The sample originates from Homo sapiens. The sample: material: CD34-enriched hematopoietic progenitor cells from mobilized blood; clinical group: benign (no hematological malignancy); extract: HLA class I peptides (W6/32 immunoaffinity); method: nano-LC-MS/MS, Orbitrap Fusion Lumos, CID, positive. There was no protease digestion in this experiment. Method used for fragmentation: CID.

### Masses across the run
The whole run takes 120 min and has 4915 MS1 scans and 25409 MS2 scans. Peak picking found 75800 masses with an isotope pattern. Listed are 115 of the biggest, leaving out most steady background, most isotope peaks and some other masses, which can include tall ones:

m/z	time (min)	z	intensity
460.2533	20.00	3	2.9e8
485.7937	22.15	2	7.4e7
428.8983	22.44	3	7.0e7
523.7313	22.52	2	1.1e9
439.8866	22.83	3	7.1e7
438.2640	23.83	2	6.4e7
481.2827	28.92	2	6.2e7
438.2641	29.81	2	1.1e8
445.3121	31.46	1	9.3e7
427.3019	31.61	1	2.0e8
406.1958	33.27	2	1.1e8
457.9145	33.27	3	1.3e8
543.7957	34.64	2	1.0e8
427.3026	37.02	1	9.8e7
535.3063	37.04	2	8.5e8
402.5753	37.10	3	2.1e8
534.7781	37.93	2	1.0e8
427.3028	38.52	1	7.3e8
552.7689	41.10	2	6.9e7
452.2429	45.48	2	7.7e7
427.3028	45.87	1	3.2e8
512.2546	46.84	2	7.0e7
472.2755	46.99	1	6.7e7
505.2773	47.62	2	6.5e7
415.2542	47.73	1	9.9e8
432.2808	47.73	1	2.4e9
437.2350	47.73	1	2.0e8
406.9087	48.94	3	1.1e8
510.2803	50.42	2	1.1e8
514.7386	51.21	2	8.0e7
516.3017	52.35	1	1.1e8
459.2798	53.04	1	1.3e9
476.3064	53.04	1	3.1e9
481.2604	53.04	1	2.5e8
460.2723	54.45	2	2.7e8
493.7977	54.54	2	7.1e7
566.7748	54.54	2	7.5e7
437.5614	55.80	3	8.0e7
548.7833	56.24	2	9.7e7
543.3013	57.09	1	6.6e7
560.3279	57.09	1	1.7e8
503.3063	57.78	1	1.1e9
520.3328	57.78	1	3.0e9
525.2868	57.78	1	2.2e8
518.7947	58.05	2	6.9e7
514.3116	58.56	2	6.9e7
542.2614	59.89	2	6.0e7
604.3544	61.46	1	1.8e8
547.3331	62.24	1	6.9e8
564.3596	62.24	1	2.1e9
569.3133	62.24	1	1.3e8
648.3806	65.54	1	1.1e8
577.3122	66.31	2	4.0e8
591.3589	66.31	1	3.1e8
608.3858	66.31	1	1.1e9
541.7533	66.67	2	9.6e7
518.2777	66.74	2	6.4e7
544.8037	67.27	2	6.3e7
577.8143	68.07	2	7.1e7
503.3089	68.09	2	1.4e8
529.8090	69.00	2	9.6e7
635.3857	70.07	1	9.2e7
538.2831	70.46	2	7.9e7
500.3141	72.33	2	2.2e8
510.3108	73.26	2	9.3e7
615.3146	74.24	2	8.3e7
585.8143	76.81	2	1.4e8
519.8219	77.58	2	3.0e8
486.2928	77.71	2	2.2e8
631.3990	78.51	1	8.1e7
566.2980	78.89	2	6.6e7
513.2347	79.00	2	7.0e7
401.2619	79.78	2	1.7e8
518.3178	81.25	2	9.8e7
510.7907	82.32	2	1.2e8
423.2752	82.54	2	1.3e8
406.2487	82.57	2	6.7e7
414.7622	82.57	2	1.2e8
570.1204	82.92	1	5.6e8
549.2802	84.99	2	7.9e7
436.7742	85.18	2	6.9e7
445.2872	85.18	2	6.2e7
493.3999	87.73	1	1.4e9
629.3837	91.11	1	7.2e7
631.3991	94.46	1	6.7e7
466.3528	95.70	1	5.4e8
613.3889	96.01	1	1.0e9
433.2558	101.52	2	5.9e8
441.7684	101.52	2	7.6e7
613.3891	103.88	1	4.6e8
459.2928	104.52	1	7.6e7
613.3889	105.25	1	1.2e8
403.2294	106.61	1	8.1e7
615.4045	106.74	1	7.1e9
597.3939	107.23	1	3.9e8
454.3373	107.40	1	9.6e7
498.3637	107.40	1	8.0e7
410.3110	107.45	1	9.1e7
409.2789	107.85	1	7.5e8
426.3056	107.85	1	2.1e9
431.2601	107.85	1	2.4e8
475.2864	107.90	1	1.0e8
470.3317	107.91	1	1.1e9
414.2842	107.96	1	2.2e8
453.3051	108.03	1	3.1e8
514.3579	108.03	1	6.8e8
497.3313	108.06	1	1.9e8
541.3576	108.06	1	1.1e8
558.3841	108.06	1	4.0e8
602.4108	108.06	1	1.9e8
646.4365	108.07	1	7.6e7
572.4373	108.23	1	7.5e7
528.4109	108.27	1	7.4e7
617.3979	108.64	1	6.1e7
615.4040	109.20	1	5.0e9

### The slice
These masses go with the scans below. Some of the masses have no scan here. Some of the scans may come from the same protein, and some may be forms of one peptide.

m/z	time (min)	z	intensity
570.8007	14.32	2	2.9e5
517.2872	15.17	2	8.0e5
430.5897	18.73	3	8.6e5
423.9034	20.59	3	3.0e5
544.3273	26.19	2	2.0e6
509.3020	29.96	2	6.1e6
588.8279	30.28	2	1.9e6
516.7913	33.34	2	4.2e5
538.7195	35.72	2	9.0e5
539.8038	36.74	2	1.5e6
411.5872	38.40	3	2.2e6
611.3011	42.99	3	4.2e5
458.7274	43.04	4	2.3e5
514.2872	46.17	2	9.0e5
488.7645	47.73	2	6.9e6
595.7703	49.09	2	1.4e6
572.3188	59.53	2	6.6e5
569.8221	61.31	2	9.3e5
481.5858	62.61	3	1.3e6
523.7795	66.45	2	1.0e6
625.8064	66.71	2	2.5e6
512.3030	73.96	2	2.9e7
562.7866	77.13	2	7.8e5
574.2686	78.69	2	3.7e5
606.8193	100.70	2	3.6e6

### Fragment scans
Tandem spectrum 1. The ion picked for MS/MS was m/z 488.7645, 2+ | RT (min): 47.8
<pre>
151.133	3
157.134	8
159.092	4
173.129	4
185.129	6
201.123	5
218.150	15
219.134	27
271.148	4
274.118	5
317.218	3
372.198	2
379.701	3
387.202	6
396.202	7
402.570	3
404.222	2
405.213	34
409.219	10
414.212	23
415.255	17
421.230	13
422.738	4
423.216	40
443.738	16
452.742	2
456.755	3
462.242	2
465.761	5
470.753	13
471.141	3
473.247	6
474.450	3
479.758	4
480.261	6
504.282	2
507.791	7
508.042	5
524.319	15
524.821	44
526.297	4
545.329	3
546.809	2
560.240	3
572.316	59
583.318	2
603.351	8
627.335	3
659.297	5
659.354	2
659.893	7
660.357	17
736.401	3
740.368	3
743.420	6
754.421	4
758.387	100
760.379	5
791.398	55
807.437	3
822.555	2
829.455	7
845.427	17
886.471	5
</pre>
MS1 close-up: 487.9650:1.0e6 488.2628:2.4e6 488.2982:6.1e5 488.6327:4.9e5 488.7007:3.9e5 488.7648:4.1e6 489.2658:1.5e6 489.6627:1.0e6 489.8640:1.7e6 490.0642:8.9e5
Fragment assignments:
219.134  y2
405.213  y3
504.282  y4
372.198  b4
473.247  b5
572.316  b6
758.387  b7
379.701  b7++
845.427  b8
423.216  b8++
201.123  y2-H2O
387.202  y3-H2O
414.212  b8-H2O++
479.758  p-H2O++
274.118  internal WS
159.092  W immonium
Proposed peptides:
1) GRSATVWSL: 99%
Source protein: Serine/threonine-protein kinase pim-3 (PIM3, Q86V86)

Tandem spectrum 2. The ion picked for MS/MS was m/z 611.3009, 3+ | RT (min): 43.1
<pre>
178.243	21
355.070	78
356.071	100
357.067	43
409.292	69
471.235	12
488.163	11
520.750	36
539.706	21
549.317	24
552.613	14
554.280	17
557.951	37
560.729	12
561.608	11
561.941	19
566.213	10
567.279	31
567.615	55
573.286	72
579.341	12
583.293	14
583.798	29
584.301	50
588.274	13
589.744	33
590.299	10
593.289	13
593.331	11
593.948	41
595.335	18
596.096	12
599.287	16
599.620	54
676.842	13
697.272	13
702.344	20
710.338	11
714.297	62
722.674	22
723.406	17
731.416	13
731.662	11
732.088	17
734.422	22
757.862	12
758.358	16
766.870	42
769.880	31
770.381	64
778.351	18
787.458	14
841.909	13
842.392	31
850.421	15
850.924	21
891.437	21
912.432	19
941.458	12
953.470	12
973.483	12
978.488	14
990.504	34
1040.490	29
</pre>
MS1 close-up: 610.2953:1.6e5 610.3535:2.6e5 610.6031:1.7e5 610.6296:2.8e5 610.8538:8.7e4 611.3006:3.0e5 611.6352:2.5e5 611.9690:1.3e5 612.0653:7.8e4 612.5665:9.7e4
Fragment assignments:
714.297  y6
842.392  y7
941.458  y8
471.235  y8++
702.344  y11++
766.870  y12++
554.280  y13+++
573.286  y14+++
778.351  b6
891.437  b7
990.504  b8
850.421  b14++
697.272  y6-NH3
757.862  y12-H2O++
758.358  y12-NH3++
973.483  b8-NH3
841.909  b14-NH3++
850.924  b14++ isotope
Proposed peptides:
1) NGKEYWLVKNSWGHN: 99%
Source protein: Cathepsin S (CTSS, P25774)

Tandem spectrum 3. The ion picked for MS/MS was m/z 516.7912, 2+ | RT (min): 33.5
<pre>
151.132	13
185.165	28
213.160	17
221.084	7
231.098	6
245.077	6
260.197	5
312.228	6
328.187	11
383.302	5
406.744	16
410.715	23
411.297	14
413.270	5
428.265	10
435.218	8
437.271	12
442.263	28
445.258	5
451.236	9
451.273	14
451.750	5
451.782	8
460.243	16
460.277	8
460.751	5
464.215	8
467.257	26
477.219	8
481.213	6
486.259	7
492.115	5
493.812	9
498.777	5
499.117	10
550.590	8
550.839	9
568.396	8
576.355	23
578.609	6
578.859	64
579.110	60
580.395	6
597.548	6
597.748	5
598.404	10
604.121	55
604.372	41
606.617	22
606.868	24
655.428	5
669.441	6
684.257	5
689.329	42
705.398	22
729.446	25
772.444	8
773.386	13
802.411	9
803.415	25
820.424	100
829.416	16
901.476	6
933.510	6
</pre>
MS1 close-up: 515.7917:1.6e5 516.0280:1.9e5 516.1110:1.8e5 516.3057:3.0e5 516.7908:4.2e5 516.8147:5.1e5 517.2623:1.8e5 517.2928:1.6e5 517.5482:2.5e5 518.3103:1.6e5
Fragment assignments:
260.197  y2
576.355  y5
705.398  y6
820.424  y7
410.715  y7++
933.510  y8
467.257  y8++
213.160  b2
328.187  b3
773.386  b7
901.476  b8
802.411  y7-H2O
185.165  a2
445.258  internal GKMK
Proposed peptides:
1) VLDEGKMKL: 99%
Source protein: Small ribosomal subunit protein uS4 (RPS9, P46781)

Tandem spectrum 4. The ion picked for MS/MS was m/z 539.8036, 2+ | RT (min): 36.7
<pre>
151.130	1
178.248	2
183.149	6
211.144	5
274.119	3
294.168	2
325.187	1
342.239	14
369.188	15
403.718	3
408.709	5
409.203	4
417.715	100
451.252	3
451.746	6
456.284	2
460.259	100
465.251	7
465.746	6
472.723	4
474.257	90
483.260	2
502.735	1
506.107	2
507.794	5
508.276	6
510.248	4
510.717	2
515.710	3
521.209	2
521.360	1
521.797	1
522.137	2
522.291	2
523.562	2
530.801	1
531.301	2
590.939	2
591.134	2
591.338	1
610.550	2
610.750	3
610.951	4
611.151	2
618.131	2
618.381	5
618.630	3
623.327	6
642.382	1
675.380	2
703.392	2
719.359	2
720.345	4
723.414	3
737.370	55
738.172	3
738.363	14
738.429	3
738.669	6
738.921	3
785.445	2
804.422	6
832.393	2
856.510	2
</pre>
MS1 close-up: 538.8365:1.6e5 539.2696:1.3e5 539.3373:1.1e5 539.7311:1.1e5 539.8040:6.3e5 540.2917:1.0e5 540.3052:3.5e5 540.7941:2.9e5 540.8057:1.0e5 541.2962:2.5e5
Fragment assignments:
342.239  y3
456.284  y4
785.445  y7
294.168  b2
623.327  b5
737.370  b6
369.188  b6++
417.715  b7++
474.257  b8++
719.359  b6-H2O
720.345  b6-NH3
408.709  b7-H2O++
409.203  b7-NH3++
465.251  b8-H2O++
465.746  b8-NH3++
530.801  p-H2O++
183.149  internal PI-CO
211.144  internal PI
325.187  internal LNP
Proposed peptides:
1) HRTDLNPIL: 99%
Source protein: Cyclic AMP-responsive element-binding protein 5 (CREB5, Q02930)

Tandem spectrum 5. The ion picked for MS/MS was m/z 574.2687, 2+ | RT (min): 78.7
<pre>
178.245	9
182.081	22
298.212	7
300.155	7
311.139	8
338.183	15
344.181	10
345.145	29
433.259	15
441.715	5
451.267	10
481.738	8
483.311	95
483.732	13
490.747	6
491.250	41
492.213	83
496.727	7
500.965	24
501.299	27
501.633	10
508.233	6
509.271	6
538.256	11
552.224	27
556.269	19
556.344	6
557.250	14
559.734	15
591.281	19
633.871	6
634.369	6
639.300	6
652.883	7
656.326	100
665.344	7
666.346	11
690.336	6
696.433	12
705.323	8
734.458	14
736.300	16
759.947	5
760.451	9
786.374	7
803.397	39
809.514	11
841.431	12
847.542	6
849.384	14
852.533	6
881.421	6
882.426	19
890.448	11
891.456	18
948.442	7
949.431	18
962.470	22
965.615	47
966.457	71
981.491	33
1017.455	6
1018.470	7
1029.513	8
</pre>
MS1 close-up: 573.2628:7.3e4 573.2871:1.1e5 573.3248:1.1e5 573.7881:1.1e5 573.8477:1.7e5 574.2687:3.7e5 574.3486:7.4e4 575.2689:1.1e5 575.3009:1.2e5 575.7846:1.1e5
Fragment assignments:
182.081  y1
345.145  y2
492.213  y3
591.281  y4
705.323  y5
656.326  b6
803.397  b7
966.457  b8
639.300  b6-NH3
786.374  b7-NH3
948.442  b8-H2O
949.431  b8-NH3
Proposed peptides:
1) EEALNVFYY: 99%
Source protein: Neurobeachin-like protein 2 (NBEAL2, Q6ZNJ1)
Further peaks fit a co-eluting peptide: AEVLGLILRY, charge 2, m/z 573.85; its peaks: b3 300.155, y2 338.183, y3 451.267, b7 696.433, y6 734.458, b8 809.514, y7 847.542, b9 965.615

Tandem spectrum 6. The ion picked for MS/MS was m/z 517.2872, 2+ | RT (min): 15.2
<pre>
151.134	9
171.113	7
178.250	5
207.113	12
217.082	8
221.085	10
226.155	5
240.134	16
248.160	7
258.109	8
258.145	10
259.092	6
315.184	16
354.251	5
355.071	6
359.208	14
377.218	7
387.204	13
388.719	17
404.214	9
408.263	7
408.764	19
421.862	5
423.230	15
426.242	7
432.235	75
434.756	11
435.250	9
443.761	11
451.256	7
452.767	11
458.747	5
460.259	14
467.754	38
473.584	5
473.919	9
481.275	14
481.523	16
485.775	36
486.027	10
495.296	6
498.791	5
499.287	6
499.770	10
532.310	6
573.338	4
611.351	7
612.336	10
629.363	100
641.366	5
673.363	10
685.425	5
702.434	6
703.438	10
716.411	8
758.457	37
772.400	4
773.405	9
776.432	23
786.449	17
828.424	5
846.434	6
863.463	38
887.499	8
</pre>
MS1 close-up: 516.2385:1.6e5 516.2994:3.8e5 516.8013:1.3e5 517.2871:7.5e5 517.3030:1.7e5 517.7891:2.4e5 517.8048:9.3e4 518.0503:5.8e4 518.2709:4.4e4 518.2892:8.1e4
Fragment assignments:
404.214  y3
532.310  y4
629.363  y5
315.184  y5++
776.432  y6
388.719  y6++
863.463  y7
432.235  y7++
467.754  y8++
171.113  b2
258.145  b3
758.457  b7
443.761  b8++
258.109  y2-H2O
259.092  y2-NH3
611.351  y5-H2O
612.336  y5-NH3
846.434  y7-NH3
423.230  y7-H2O++
458.747  y8-H2O++
240.134  b3-H2O
387.204  b4-H2O
434.756  b8-H2O++
435.250  b8-NH3++
226.155  internal PK
354.251  internal PKK
460.259  internal SFPK
Proposed peptides:
1) VASFPKKQE: 99%
Source protein: Cytochrome c oxidase subunit 7A2, mitochondrial (COX7A2, P14406)

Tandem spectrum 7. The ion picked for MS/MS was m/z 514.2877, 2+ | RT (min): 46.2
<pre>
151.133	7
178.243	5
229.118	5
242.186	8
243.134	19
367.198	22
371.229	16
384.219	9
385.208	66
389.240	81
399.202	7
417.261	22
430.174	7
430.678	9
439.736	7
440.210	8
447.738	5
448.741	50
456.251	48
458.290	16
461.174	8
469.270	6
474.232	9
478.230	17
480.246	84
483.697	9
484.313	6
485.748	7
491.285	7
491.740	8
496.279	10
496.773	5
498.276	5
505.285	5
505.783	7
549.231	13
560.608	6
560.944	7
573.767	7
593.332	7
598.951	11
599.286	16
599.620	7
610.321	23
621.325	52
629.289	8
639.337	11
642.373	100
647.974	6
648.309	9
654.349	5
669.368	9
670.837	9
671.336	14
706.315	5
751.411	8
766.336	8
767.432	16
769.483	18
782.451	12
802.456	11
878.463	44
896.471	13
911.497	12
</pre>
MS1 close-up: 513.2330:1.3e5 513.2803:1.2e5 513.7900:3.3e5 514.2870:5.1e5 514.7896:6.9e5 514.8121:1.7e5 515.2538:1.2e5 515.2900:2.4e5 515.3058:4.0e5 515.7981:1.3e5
Fragment assignments:
389.240  y3
769.483  y7
639.337  b6
767.432  b7
384.219  b7++
896.471  b8
448.741  b8++
243.134  y2-H2O
371.229  y3-H2O
484.313  y4-H2O
621.325  b6-H2O
878.463  b8-H2O
439.736  b8-H2O++
505.285  p-H2O++
Proposed peptides:
1) EEGPIIKEI: 99%
Source protein: Rho guanine nucleotide exchange factor 11 (ARHGEF11, O15085)
Further peaks fit a co-eluting peptide: RLFPGAPPTA, charge 2, m/z 513.79; its peaks: y4 385.208, b3 417.261, y7 610.321, b6 642.373

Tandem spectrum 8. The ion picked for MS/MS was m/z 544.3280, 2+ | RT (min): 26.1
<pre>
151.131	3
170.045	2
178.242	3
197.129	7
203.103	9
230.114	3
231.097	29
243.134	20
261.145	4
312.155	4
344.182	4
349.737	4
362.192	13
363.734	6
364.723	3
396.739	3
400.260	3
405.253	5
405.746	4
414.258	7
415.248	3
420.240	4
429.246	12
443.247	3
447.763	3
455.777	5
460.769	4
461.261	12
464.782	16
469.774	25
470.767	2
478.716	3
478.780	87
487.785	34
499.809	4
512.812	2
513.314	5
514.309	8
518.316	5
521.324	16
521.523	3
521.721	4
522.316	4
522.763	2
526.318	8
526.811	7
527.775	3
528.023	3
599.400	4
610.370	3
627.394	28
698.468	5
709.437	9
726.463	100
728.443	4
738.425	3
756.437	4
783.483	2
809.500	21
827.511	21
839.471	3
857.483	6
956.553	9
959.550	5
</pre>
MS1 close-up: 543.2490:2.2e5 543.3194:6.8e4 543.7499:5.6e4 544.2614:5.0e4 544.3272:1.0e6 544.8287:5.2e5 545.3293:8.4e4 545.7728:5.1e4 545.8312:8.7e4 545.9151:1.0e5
Fragment assignments:
261.145  y2
362.192  y3
461.261  y4
959.550  y8
514.309  b4
627.394  b5
726.463  b6
363.734  b6++
827.511  b7
414.258  b7++
956.553  b8
478.780  b8++
243.134  y2-H2O
344.182  y3-H2O
443.247  y4-H2O
610.370  b5-NH3
709.437  b6-NH3
809.500  b7-H2O
405.253  b7-H2O++
405.746  b7-NH3++
469.774  b8-H2O++
599.400  a5
698.468  a6
203.103  internal TE-CO
230.114  internal TQ
231.097  internal TE
Proposed peptides:
1) KRTQIVTEI: 99%
Source protein: Condensin complex subunit 3 (NCAPG, Q9BPX3)

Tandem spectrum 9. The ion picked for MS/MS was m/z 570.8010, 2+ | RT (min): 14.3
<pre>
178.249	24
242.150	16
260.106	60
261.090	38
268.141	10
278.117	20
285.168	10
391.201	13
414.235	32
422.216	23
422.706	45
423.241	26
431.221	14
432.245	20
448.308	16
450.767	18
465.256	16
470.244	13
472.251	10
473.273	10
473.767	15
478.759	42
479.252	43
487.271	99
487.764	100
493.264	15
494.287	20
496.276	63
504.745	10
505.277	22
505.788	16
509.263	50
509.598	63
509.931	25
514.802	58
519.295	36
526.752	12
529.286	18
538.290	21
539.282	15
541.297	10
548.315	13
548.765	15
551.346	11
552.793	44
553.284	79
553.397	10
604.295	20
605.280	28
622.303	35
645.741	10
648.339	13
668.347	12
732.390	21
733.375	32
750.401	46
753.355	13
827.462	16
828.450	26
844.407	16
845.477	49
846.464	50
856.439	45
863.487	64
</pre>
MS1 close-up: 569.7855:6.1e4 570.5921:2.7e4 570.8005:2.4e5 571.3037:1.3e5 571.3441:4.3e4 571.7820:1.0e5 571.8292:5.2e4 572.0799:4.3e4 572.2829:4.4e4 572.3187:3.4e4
Fragment assignments:
278.117  y2
391.201  y3
519.295  y4
648.339  y5
856.439  y7
285.168  b2
493.264  b4
622.303  b5
750.401  b6
863.487  b7
432.245  b7++
496.276  b8++
260.106  y2-H2O
261.090  y2-NH3
268.141  b2-NH3
604.295  b5-H2O
605.280  b5-NH3
732.390  b6-H2O
733.375  b6-NH3
845.477  b7-H2O
846.464  b7-NH3
423.241  b7-H2O++
487.271  b8-H2O++
487.764  b8-NH3++
242.150  internal IQ
Proposed peptides:
1) QRHAEKIQM: 99%
Source protein: Ribosome biogenesis protein NSA2 homolog (NSA2, O95478)

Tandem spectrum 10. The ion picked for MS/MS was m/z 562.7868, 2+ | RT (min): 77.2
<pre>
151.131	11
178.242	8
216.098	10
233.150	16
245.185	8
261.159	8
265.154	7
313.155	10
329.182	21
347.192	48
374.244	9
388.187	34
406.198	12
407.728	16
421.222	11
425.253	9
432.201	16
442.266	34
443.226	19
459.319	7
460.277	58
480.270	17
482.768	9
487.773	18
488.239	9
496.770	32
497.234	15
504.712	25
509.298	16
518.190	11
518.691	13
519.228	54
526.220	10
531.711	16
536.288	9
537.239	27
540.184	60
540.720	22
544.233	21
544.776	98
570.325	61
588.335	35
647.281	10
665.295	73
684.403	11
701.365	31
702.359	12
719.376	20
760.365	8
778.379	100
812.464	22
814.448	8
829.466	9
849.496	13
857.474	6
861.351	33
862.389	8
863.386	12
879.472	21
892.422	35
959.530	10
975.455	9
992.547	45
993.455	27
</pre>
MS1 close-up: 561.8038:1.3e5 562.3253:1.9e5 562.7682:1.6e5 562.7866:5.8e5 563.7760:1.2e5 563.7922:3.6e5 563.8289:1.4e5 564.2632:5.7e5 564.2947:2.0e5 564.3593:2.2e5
Fragment assignments:
233.150  y2
347.192  y3
460.277  y4
588.335  y5
719.376  y6
406.198  b3
537.239  b4
665.295  b5
778.379  b6
892.422  b7
329.182  y3-H2O
442.266  y4-H2O
570.325  y5-H2O
701.365  y6-H2O
814.448  y7-H2O
388.187  b3-H2O
519.228  b4-H2O
647.281  b5-H2O
760.365  b6-H2O
975.455  b8-H2O
216.098  internal NT
Proposed peptides:
1) EYLMQLNTI: 99%
Source protein: Neurobeachin-like protein 2 (NBEAL2, Q6ZNJ1)

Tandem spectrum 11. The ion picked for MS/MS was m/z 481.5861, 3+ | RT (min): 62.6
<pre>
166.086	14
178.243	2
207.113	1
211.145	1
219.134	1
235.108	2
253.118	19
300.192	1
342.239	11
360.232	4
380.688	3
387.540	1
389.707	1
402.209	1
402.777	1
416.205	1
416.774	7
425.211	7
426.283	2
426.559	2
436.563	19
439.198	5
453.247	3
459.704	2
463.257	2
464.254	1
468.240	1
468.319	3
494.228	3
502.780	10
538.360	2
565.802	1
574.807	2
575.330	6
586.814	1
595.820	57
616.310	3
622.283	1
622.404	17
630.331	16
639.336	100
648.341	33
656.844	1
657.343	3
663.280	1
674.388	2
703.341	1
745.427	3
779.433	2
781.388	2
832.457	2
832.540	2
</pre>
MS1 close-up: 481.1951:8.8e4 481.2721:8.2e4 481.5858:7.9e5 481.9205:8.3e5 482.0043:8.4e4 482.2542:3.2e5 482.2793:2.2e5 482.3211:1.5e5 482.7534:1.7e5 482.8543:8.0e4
Fragment assignments:
166.086  y1
253.118  y2
439.198  y3
575.330  b5
453.247  b8++
502.780  b9++
595.820  b10++
639.336  b11++
235.108  y2-H2O
586.814  b10-H2O++
630.331  b11-H2O++
Proposed peptides:
1) GRFTIKSDVWSF: 90%
Source protein: Tyrosine-protein kinase Fgr (FGR, P09769) (or a close relative)
Further peaks fit a co-eluting peptide: ALKDFVASI, charge 2, m/z 482.28; its peaks: y2 219.134, b6 674.388, b7 745.427, y7 779.433, b8 832.457

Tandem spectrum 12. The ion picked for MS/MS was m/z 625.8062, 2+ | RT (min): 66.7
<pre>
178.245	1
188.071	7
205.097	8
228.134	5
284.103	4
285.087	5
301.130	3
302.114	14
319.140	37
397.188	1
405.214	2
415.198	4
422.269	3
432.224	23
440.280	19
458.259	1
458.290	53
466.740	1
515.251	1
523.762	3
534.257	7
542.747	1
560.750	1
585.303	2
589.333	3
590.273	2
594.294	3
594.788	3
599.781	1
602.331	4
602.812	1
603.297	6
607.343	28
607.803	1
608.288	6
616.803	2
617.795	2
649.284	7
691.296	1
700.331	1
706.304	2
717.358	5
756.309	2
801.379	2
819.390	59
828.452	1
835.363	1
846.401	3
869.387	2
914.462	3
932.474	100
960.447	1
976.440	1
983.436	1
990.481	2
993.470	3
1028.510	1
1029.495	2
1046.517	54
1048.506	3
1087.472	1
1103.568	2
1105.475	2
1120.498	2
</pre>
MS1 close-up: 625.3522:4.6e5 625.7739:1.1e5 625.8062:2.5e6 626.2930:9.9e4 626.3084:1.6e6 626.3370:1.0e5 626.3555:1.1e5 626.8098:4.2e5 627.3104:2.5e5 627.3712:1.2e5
Fragment assignments:
205.097  y1
319.140  y2
432.224  y3
602.331  y5
717.358  y6
846.401  y7
993.470  y8
405.214  b3
534.257  b4
649.284  b5
706.304  b6
819.390  b7
932.474  b8
466.740  b8++
1046.517  b9
523.762  b9++
301.130  y2-H2O
302.114  y2-NH3
415.198  y3-NH3
585.303  y5-NH3
700.331  y6-NH3
976.440  y8-NH3
801.379  b7-H2O
914.462  b8-H2O
1028.510  b9-H2O
1029.495  b9-NH3
515.251  b9-NH3++
616.803  p-H2O++
228.134  internal IN
Proposed peptides:
1) KEFEDGIINW: 99%
Source protein: Bcl-2-related protein A1 (BCL2A1, Q16548)

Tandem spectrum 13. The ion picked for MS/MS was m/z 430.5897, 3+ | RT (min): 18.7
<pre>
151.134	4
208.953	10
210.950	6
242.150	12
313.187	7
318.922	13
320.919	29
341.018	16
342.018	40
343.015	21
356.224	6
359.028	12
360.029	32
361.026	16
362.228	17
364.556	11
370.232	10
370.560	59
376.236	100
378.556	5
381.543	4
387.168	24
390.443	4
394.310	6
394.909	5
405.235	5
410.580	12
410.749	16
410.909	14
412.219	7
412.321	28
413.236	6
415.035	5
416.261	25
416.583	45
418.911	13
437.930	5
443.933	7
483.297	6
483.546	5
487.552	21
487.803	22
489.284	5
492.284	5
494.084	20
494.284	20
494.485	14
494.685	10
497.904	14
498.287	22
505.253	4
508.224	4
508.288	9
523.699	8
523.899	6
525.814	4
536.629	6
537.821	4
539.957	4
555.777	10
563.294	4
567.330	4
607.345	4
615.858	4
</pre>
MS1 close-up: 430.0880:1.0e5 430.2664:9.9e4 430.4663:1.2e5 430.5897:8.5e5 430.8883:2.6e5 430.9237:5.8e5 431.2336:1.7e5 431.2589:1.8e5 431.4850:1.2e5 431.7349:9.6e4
Fragment assignments: none made
Proposed peptides: no peptide assigned

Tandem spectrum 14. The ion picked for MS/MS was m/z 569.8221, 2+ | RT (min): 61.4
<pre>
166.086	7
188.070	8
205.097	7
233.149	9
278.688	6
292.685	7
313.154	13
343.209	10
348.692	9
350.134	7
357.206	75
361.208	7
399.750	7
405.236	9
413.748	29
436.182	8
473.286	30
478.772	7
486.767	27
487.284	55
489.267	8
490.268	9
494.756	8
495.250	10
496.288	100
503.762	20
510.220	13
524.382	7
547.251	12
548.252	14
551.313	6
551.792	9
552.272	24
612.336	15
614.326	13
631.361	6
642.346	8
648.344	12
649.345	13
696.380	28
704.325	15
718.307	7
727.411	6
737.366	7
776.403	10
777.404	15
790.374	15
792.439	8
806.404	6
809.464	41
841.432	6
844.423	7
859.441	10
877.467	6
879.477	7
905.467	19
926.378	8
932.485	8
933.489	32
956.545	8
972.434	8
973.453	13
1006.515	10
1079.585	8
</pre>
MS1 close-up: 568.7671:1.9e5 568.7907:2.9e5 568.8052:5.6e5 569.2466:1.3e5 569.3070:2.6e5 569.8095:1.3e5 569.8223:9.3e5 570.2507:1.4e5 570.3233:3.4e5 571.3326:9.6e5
Fragment assignments:
166.086  y1
313.154  y2
292.685  b5++
357.206  b6++
413.748  b7++
487.284  b8++
696.380  b6-NH3
348.692  b6-NH3++
809.464  b7-NH3
405.236  b7-NH3++
478.772  b8-NH3++
Proposed peptides:
1) RRSALELFF: 98%
Source protein: Neurobeachin-like protein 2 (NBEAL2, Q6ZNJ1)

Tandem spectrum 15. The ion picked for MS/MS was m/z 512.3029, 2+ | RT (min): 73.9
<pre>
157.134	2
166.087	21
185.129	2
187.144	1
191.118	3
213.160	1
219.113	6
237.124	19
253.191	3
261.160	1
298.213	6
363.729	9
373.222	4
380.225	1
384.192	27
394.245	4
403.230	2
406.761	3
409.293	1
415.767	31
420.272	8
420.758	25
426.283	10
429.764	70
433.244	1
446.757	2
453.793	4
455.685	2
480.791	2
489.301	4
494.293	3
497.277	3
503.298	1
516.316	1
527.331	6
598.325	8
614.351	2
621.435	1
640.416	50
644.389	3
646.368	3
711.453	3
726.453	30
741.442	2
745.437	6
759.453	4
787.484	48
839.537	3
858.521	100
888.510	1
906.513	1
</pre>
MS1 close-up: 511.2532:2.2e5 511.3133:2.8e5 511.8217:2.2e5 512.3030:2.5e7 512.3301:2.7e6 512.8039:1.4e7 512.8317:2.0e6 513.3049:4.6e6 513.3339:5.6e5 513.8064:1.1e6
Fragment assignments:
166.087  y1
237.124  y2
384.192  y3
497.277  y4
598.325  y5
426.283  b4
527.331  b5
640.416  b6
787.484  b7
394.245  b7++
858.521  b8
429.764  b8++
219.113  y2-H2O
420.758  b8-H2O++
503.298  p-H2O++
213.160  internal IV
261.160  internal IF
433.244  internal TIFA
Proposed peptides:
1) GRIVTIFAF: 99%
Source protein: Bcl-2-related protein A1 (BCL2A1, Q16548)

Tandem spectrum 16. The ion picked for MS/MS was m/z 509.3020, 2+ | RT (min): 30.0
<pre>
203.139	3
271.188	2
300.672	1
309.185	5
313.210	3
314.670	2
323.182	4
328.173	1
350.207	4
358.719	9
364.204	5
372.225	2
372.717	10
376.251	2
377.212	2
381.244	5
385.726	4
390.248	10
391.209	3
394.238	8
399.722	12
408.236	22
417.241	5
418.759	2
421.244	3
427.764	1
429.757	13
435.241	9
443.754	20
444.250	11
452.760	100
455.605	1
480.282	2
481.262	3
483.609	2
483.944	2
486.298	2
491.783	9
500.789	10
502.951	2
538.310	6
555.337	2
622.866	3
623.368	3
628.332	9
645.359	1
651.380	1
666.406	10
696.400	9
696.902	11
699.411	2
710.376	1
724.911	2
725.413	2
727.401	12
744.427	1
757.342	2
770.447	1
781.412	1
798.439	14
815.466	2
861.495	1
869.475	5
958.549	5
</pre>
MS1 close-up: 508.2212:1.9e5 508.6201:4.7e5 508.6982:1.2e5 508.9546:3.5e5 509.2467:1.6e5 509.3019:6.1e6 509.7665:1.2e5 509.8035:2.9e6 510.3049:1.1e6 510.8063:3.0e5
Fragment assignments:
203.139  y2
861.495  y8
313.210  b2
645.359  b5
323.182  b5++
744.427  b6
372.717  b6++
815.466  b7
408.236  b7++
443.754  b8++
480.282  b4-H2O
481.262  b4-NH3
628.332  b5-NH3
314.670  b5-NH3++
727.401  b6-NH3
364.204  b6-NH3++
798.439  b7-NH3
399.722  b7-NH3++
869.475  b8-NH3
435.241  b8-NH3++
500.789  p-NH3++
Proposed peptides:
1) RRGQFVAAL: 99%
Source protein: Neurobeachin-like protein 2 (NBEAL2, Q6ZNJ1)

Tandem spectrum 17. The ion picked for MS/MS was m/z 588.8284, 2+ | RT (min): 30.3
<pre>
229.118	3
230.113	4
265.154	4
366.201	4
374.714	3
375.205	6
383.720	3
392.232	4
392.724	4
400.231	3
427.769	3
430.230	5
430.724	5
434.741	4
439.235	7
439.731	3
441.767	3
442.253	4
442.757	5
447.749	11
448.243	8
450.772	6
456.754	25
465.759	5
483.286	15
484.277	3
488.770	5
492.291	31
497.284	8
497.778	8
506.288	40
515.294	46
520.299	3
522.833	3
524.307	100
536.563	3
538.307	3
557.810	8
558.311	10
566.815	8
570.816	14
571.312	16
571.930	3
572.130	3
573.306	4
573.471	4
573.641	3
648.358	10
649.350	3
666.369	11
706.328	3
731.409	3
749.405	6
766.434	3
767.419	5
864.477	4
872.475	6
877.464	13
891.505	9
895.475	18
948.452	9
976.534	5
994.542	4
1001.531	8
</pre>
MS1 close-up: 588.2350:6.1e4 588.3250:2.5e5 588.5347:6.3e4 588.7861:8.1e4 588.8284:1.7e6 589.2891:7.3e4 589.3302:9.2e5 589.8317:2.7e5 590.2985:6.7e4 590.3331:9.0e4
Fragment assignments:
265.154  y2
891.505  y7
524.307  y8++
442.253  b3
392.724  b6++
456.754  b7++
506.288  b8++
375.205  y3-H2O
538.307  b4-NH3
666.369  b5-NH3
766.434  b6-H2O
767.419  b6-NH3
383.720  b6-H2O++
895.475  b7-NH3
447.749  b7-H2O++
448.243  b7-NH3++
994.542  b8-NH3
497.284  b8-H2O++
497.778  b8-NH3++
230.113  internal QT
Proposed peptides:
1) ERRLQTQVF: 99%
Source protein: Small ribosomal subunit protein uS4 (RPS9, P46781)

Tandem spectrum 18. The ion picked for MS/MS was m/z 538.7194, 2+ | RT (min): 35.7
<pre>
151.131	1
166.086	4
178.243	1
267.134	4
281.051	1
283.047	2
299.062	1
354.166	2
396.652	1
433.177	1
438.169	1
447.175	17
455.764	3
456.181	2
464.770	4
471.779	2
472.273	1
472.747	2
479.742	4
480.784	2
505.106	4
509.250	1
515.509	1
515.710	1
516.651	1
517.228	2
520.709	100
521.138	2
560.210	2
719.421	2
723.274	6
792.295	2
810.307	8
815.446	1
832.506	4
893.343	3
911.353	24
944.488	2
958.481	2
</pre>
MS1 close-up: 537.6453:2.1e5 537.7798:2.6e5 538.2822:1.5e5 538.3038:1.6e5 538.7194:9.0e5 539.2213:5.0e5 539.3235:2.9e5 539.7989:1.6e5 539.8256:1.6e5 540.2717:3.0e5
Fragment assignments:
166.086  y1
267.134  y2
354.166  y3
517.228  y4
560.210  b5
723.274  b6
810.307  b7
911.353  b8
456.181  b8++
792.295  b7-H2O
396.652  b7-H2O++
893.343  b8-H2O
447.175  b8-H2O++
Proposed peptides:
1) HYDGSYSTF: 99%
Source protein: Alpha-2-macroglobulin (A2M, P01023)

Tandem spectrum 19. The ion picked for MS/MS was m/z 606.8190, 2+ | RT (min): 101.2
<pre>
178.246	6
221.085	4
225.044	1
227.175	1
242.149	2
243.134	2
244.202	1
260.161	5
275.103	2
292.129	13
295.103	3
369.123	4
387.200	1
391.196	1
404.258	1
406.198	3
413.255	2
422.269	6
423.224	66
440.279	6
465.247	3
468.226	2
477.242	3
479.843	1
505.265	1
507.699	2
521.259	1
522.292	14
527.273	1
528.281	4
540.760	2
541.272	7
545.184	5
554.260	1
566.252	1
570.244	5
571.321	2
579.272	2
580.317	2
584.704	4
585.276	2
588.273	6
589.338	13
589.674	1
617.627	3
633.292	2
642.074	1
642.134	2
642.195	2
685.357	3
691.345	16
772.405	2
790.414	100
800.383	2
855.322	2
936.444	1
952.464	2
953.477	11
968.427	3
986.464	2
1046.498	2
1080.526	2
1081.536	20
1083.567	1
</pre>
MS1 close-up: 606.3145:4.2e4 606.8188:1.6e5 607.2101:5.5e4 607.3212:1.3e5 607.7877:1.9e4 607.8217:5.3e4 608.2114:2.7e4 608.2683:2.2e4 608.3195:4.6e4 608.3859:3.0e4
Fragment assignments:
260.161  y2
423.224  y3
522.292  y4
685.357  y5
800.383  y6
986.464  y7
227.175  b2
413.255  b3
528.281  b4
691.345  b5
790.414  b6
953.477  b7
1081.536  b8
242.149  y2-H2O
243.134  y2-NH3
406.198  y3-NH3
505.265  y4-NH3
772.405  b6-H2O
292.129  internal YQ
391.196  internal VYQ
554.260  internal YVYQ
Proposed peptides:
1) LLWDYVYQL: 99%
Source protein: Transcription factor ETV6 (ETV6, P41212) (or a close relative)

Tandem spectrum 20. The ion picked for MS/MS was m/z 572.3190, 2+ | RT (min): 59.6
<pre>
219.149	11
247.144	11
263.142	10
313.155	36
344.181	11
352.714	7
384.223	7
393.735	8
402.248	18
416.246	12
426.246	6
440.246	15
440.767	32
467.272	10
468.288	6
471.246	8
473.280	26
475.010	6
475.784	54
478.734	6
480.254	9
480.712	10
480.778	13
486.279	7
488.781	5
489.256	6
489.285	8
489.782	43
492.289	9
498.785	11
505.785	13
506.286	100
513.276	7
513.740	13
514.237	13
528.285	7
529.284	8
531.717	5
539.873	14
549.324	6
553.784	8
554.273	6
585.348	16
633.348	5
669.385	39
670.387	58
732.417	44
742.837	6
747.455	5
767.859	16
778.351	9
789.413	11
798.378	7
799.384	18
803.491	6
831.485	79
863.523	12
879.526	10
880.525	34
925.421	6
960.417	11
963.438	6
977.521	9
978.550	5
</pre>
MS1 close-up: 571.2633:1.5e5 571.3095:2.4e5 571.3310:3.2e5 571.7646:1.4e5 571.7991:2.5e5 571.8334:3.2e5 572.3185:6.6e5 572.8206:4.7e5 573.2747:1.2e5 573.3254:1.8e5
Fragment assignments:
313.155  y2
393.735  y6++
486.279  b4
585.348  b5
732.417  b6
831.485  b7
416.246  b7++
978.550  b8
489.782  b8++
480.778  b8-H2O++
803.491  a7
489.285  internal NKVF
Proposed peptides:
1) SRNKVFVFF: 98%
Source protein: Serine/threonine-protein kinase Chk2 (CHEK2, O96017)

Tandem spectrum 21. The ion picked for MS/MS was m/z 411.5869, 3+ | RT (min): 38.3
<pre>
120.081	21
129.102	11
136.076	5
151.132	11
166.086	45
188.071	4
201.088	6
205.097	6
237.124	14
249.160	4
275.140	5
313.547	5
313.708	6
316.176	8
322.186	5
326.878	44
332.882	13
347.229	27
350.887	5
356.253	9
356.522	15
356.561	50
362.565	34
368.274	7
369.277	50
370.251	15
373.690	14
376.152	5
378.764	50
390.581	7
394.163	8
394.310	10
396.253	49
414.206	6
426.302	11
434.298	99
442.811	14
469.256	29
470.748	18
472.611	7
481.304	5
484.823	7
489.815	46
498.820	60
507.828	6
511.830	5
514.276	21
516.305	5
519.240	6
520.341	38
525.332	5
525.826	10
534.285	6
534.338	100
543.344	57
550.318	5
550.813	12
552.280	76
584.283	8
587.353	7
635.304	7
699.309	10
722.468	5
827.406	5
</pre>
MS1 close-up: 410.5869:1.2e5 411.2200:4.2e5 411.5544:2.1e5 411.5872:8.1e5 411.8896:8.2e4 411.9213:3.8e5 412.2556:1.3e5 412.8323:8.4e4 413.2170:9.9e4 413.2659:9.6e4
Fragment assignments:
166.086  y1
237.124  y2
313.708  b5++
370.251  b6++
434.298  b7++
498.820  b8++
534.338  b9++
722.468  b6-NH3
489.815  b8-H2O++
525.332  b9-H2O++
525.826  b9-NH3++
120.081  F immonium
Proposed peptides:
1) RRLLSIKEAF: 99%
Source protein: Condensin complex subunit 3 (NCAPG, Q9BPX3)
Further peaks fit a co-eluting peptide: KYIKDDFRF, charge 3, m/z 411.22; its peaks: y2 322.186, y3 469.256, y4 584.283, y5 699.309, y6 827.406

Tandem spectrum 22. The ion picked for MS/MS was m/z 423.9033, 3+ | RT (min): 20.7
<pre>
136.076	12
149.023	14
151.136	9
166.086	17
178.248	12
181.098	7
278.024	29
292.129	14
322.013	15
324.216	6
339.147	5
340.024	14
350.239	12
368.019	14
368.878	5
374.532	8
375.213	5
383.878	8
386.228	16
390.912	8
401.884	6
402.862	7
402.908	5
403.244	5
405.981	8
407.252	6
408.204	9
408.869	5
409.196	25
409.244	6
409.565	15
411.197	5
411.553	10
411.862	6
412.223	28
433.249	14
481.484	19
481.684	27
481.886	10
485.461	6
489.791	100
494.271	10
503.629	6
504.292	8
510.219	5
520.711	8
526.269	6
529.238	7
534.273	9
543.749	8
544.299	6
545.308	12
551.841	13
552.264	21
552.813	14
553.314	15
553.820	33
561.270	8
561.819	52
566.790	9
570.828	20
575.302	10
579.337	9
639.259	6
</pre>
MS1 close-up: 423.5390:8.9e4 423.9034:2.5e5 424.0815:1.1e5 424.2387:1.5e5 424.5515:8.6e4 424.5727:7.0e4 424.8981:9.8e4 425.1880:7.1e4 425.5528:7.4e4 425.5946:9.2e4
Fragment assignments:
166.086  y1
433.249  y6++
489.791  y7++
553.820  y8++
292.129  b2
552.813  b8++
545.308  y8-NH3++
544.299  b8-NH3++
407.252  internal IHR
136.076  Y immonium
553.314  b8++ isotope
Proposed peptides:
1) YQIHRIRHF: 99%
Source protein: GTP-binding protein 4 (GTPBP4, Q9BZE4)

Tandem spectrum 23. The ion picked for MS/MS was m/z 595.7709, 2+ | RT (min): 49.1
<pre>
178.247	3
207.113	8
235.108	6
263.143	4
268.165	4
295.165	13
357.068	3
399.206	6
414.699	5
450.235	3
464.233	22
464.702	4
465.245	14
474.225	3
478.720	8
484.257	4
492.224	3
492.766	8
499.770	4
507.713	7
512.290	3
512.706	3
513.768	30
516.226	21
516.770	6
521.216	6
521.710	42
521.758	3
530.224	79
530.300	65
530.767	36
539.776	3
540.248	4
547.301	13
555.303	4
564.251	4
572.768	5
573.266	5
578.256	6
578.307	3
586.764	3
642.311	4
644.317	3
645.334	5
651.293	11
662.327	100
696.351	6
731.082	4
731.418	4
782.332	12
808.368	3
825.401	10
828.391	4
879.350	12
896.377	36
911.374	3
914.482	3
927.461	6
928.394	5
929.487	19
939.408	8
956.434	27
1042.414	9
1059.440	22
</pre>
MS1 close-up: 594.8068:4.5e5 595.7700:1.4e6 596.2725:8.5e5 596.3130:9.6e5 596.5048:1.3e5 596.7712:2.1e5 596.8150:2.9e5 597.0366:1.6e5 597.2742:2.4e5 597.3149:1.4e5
Fragment assignments:
295.165  y2
540.248  y4
696.351  y5
956.434  y7
478.720  y7++
235.108  b2
651.293  b5
782.332  b6
896.377  b7
1059.440  b8
530.224  b8++
808.368  y6-NH3
939.408  y7-NH3
879.350  b7-NH3
1042.414  b8-NH3
521.216  b8-H2O++
521.710  b8-NH3++
207.113  a2
586.764  p-H2O++
Proposed peptides:
1) AYMERMNYI: 99%
Source protein: Tyrosine-protein kinase Fgr (FGR, P09769)
Further peaks fit a co-eluting peptide: KRFDDPGLML, charge 2, m/z 596.31; its peaks: y2 263.143, y5 530.300, b4 547.301, b5 662.327, b8 929.487

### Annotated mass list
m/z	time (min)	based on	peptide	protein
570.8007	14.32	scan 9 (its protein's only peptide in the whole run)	QRHAEKIQM	NSA2 (rests on one peptide)
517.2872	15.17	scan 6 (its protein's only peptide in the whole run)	VASFPKKQE	COX7A2 (rests on one peptide)
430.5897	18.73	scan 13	unknown	-
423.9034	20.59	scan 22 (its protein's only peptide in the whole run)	YQIHRIRHF	GTPBP4 (rests on one peptide)
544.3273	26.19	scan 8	KRTQIVTEI	NCAPG
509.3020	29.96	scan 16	RRGQFVAAL	NBEAL2
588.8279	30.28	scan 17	ERRLQTQVF	RPS9
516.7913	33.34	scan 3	VLDEGKMKL	RPS9
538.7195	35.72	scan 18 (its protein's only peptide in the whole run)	HYDGSYSTF	A2M (rests on one peptide)
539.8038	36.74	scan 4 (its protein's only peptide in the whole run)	HRTDLNPIL	CREB5 (rests on one peptide)
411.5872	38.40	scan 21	RRLLSIKEAF	NCAPG
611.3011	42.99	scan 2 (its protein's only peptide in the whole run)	NGKEYWLVKNSWGHN	CTSS (rests on one peptide)
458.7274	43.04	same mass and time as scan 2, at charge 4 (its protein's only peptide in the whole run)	NGKEYWLVKNSWGHN	CTSS (rests on one peptide)
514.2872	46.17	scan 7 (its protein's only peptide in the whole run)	EEGPIIKEI	ARHGEF11 (rests on one peptide)
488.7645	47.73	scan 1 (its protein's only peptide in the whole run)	GRSATVWSL	PIM3 (rests on one peptide)
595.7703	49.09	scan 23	AYMERMNYI	FGR
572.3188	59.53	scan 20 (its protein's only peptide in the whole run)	SRNKVFVFF	CHEK2 (rests on one peptide)
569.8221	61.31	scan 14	RRSALELFF	NBEAL2
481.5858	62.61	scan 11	GRFTIKSDVWSF	FGR (or a close relative)
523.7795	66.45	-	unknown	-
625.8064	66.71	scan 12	KEFEDGIINW	BCL2A1
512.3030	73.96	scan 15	GRIVTIFAF	BCL2A1
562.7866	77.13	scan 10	EYLMQLNTI	NBEAL2
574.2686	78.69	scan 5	EEALNVFYY	NBEAL2
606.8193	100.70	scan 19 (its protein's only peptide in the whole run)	LLWDYVYQL	ETV6 (or a close relative) (rests on one peptide)

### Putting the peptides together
- Scans 3 and 17: 2 peptides of Small ribosomal subunit protein uS4 (RPS9, P46781). These scans cover residues 86-94 and 107-115 of its 194 residues.
- Scans 5, 10, 14 and 16: 4 peptides of Neurobeachin-like protein 2 (NBEAL2, Q6ZNJ1). These scans cover residues 1984-1992, 2077-2085, 2294-2302 and 2583-2591 of its 2754 residues.
- Scans 8 and 21: 2 peptides of Condensin complex subunit 3 (NCAPG, Q9BPX3). These scans cover residues 5-14 and 457-465 of its 1015 residues.
- Scans 11 and 23: 2 peptides of Tyrosine-protein kinase Fgr (FGR, P09769). These scans cover residues 371-379 and 433-444 of its 529 residues. 1 of the peptides could also come from a close relative.
- Scans 12 and 15: 2 peptides of Bcl-2-related protein A1 (BCL2A1, Q16548). These scans cover residues 77-95 of its 175 residues.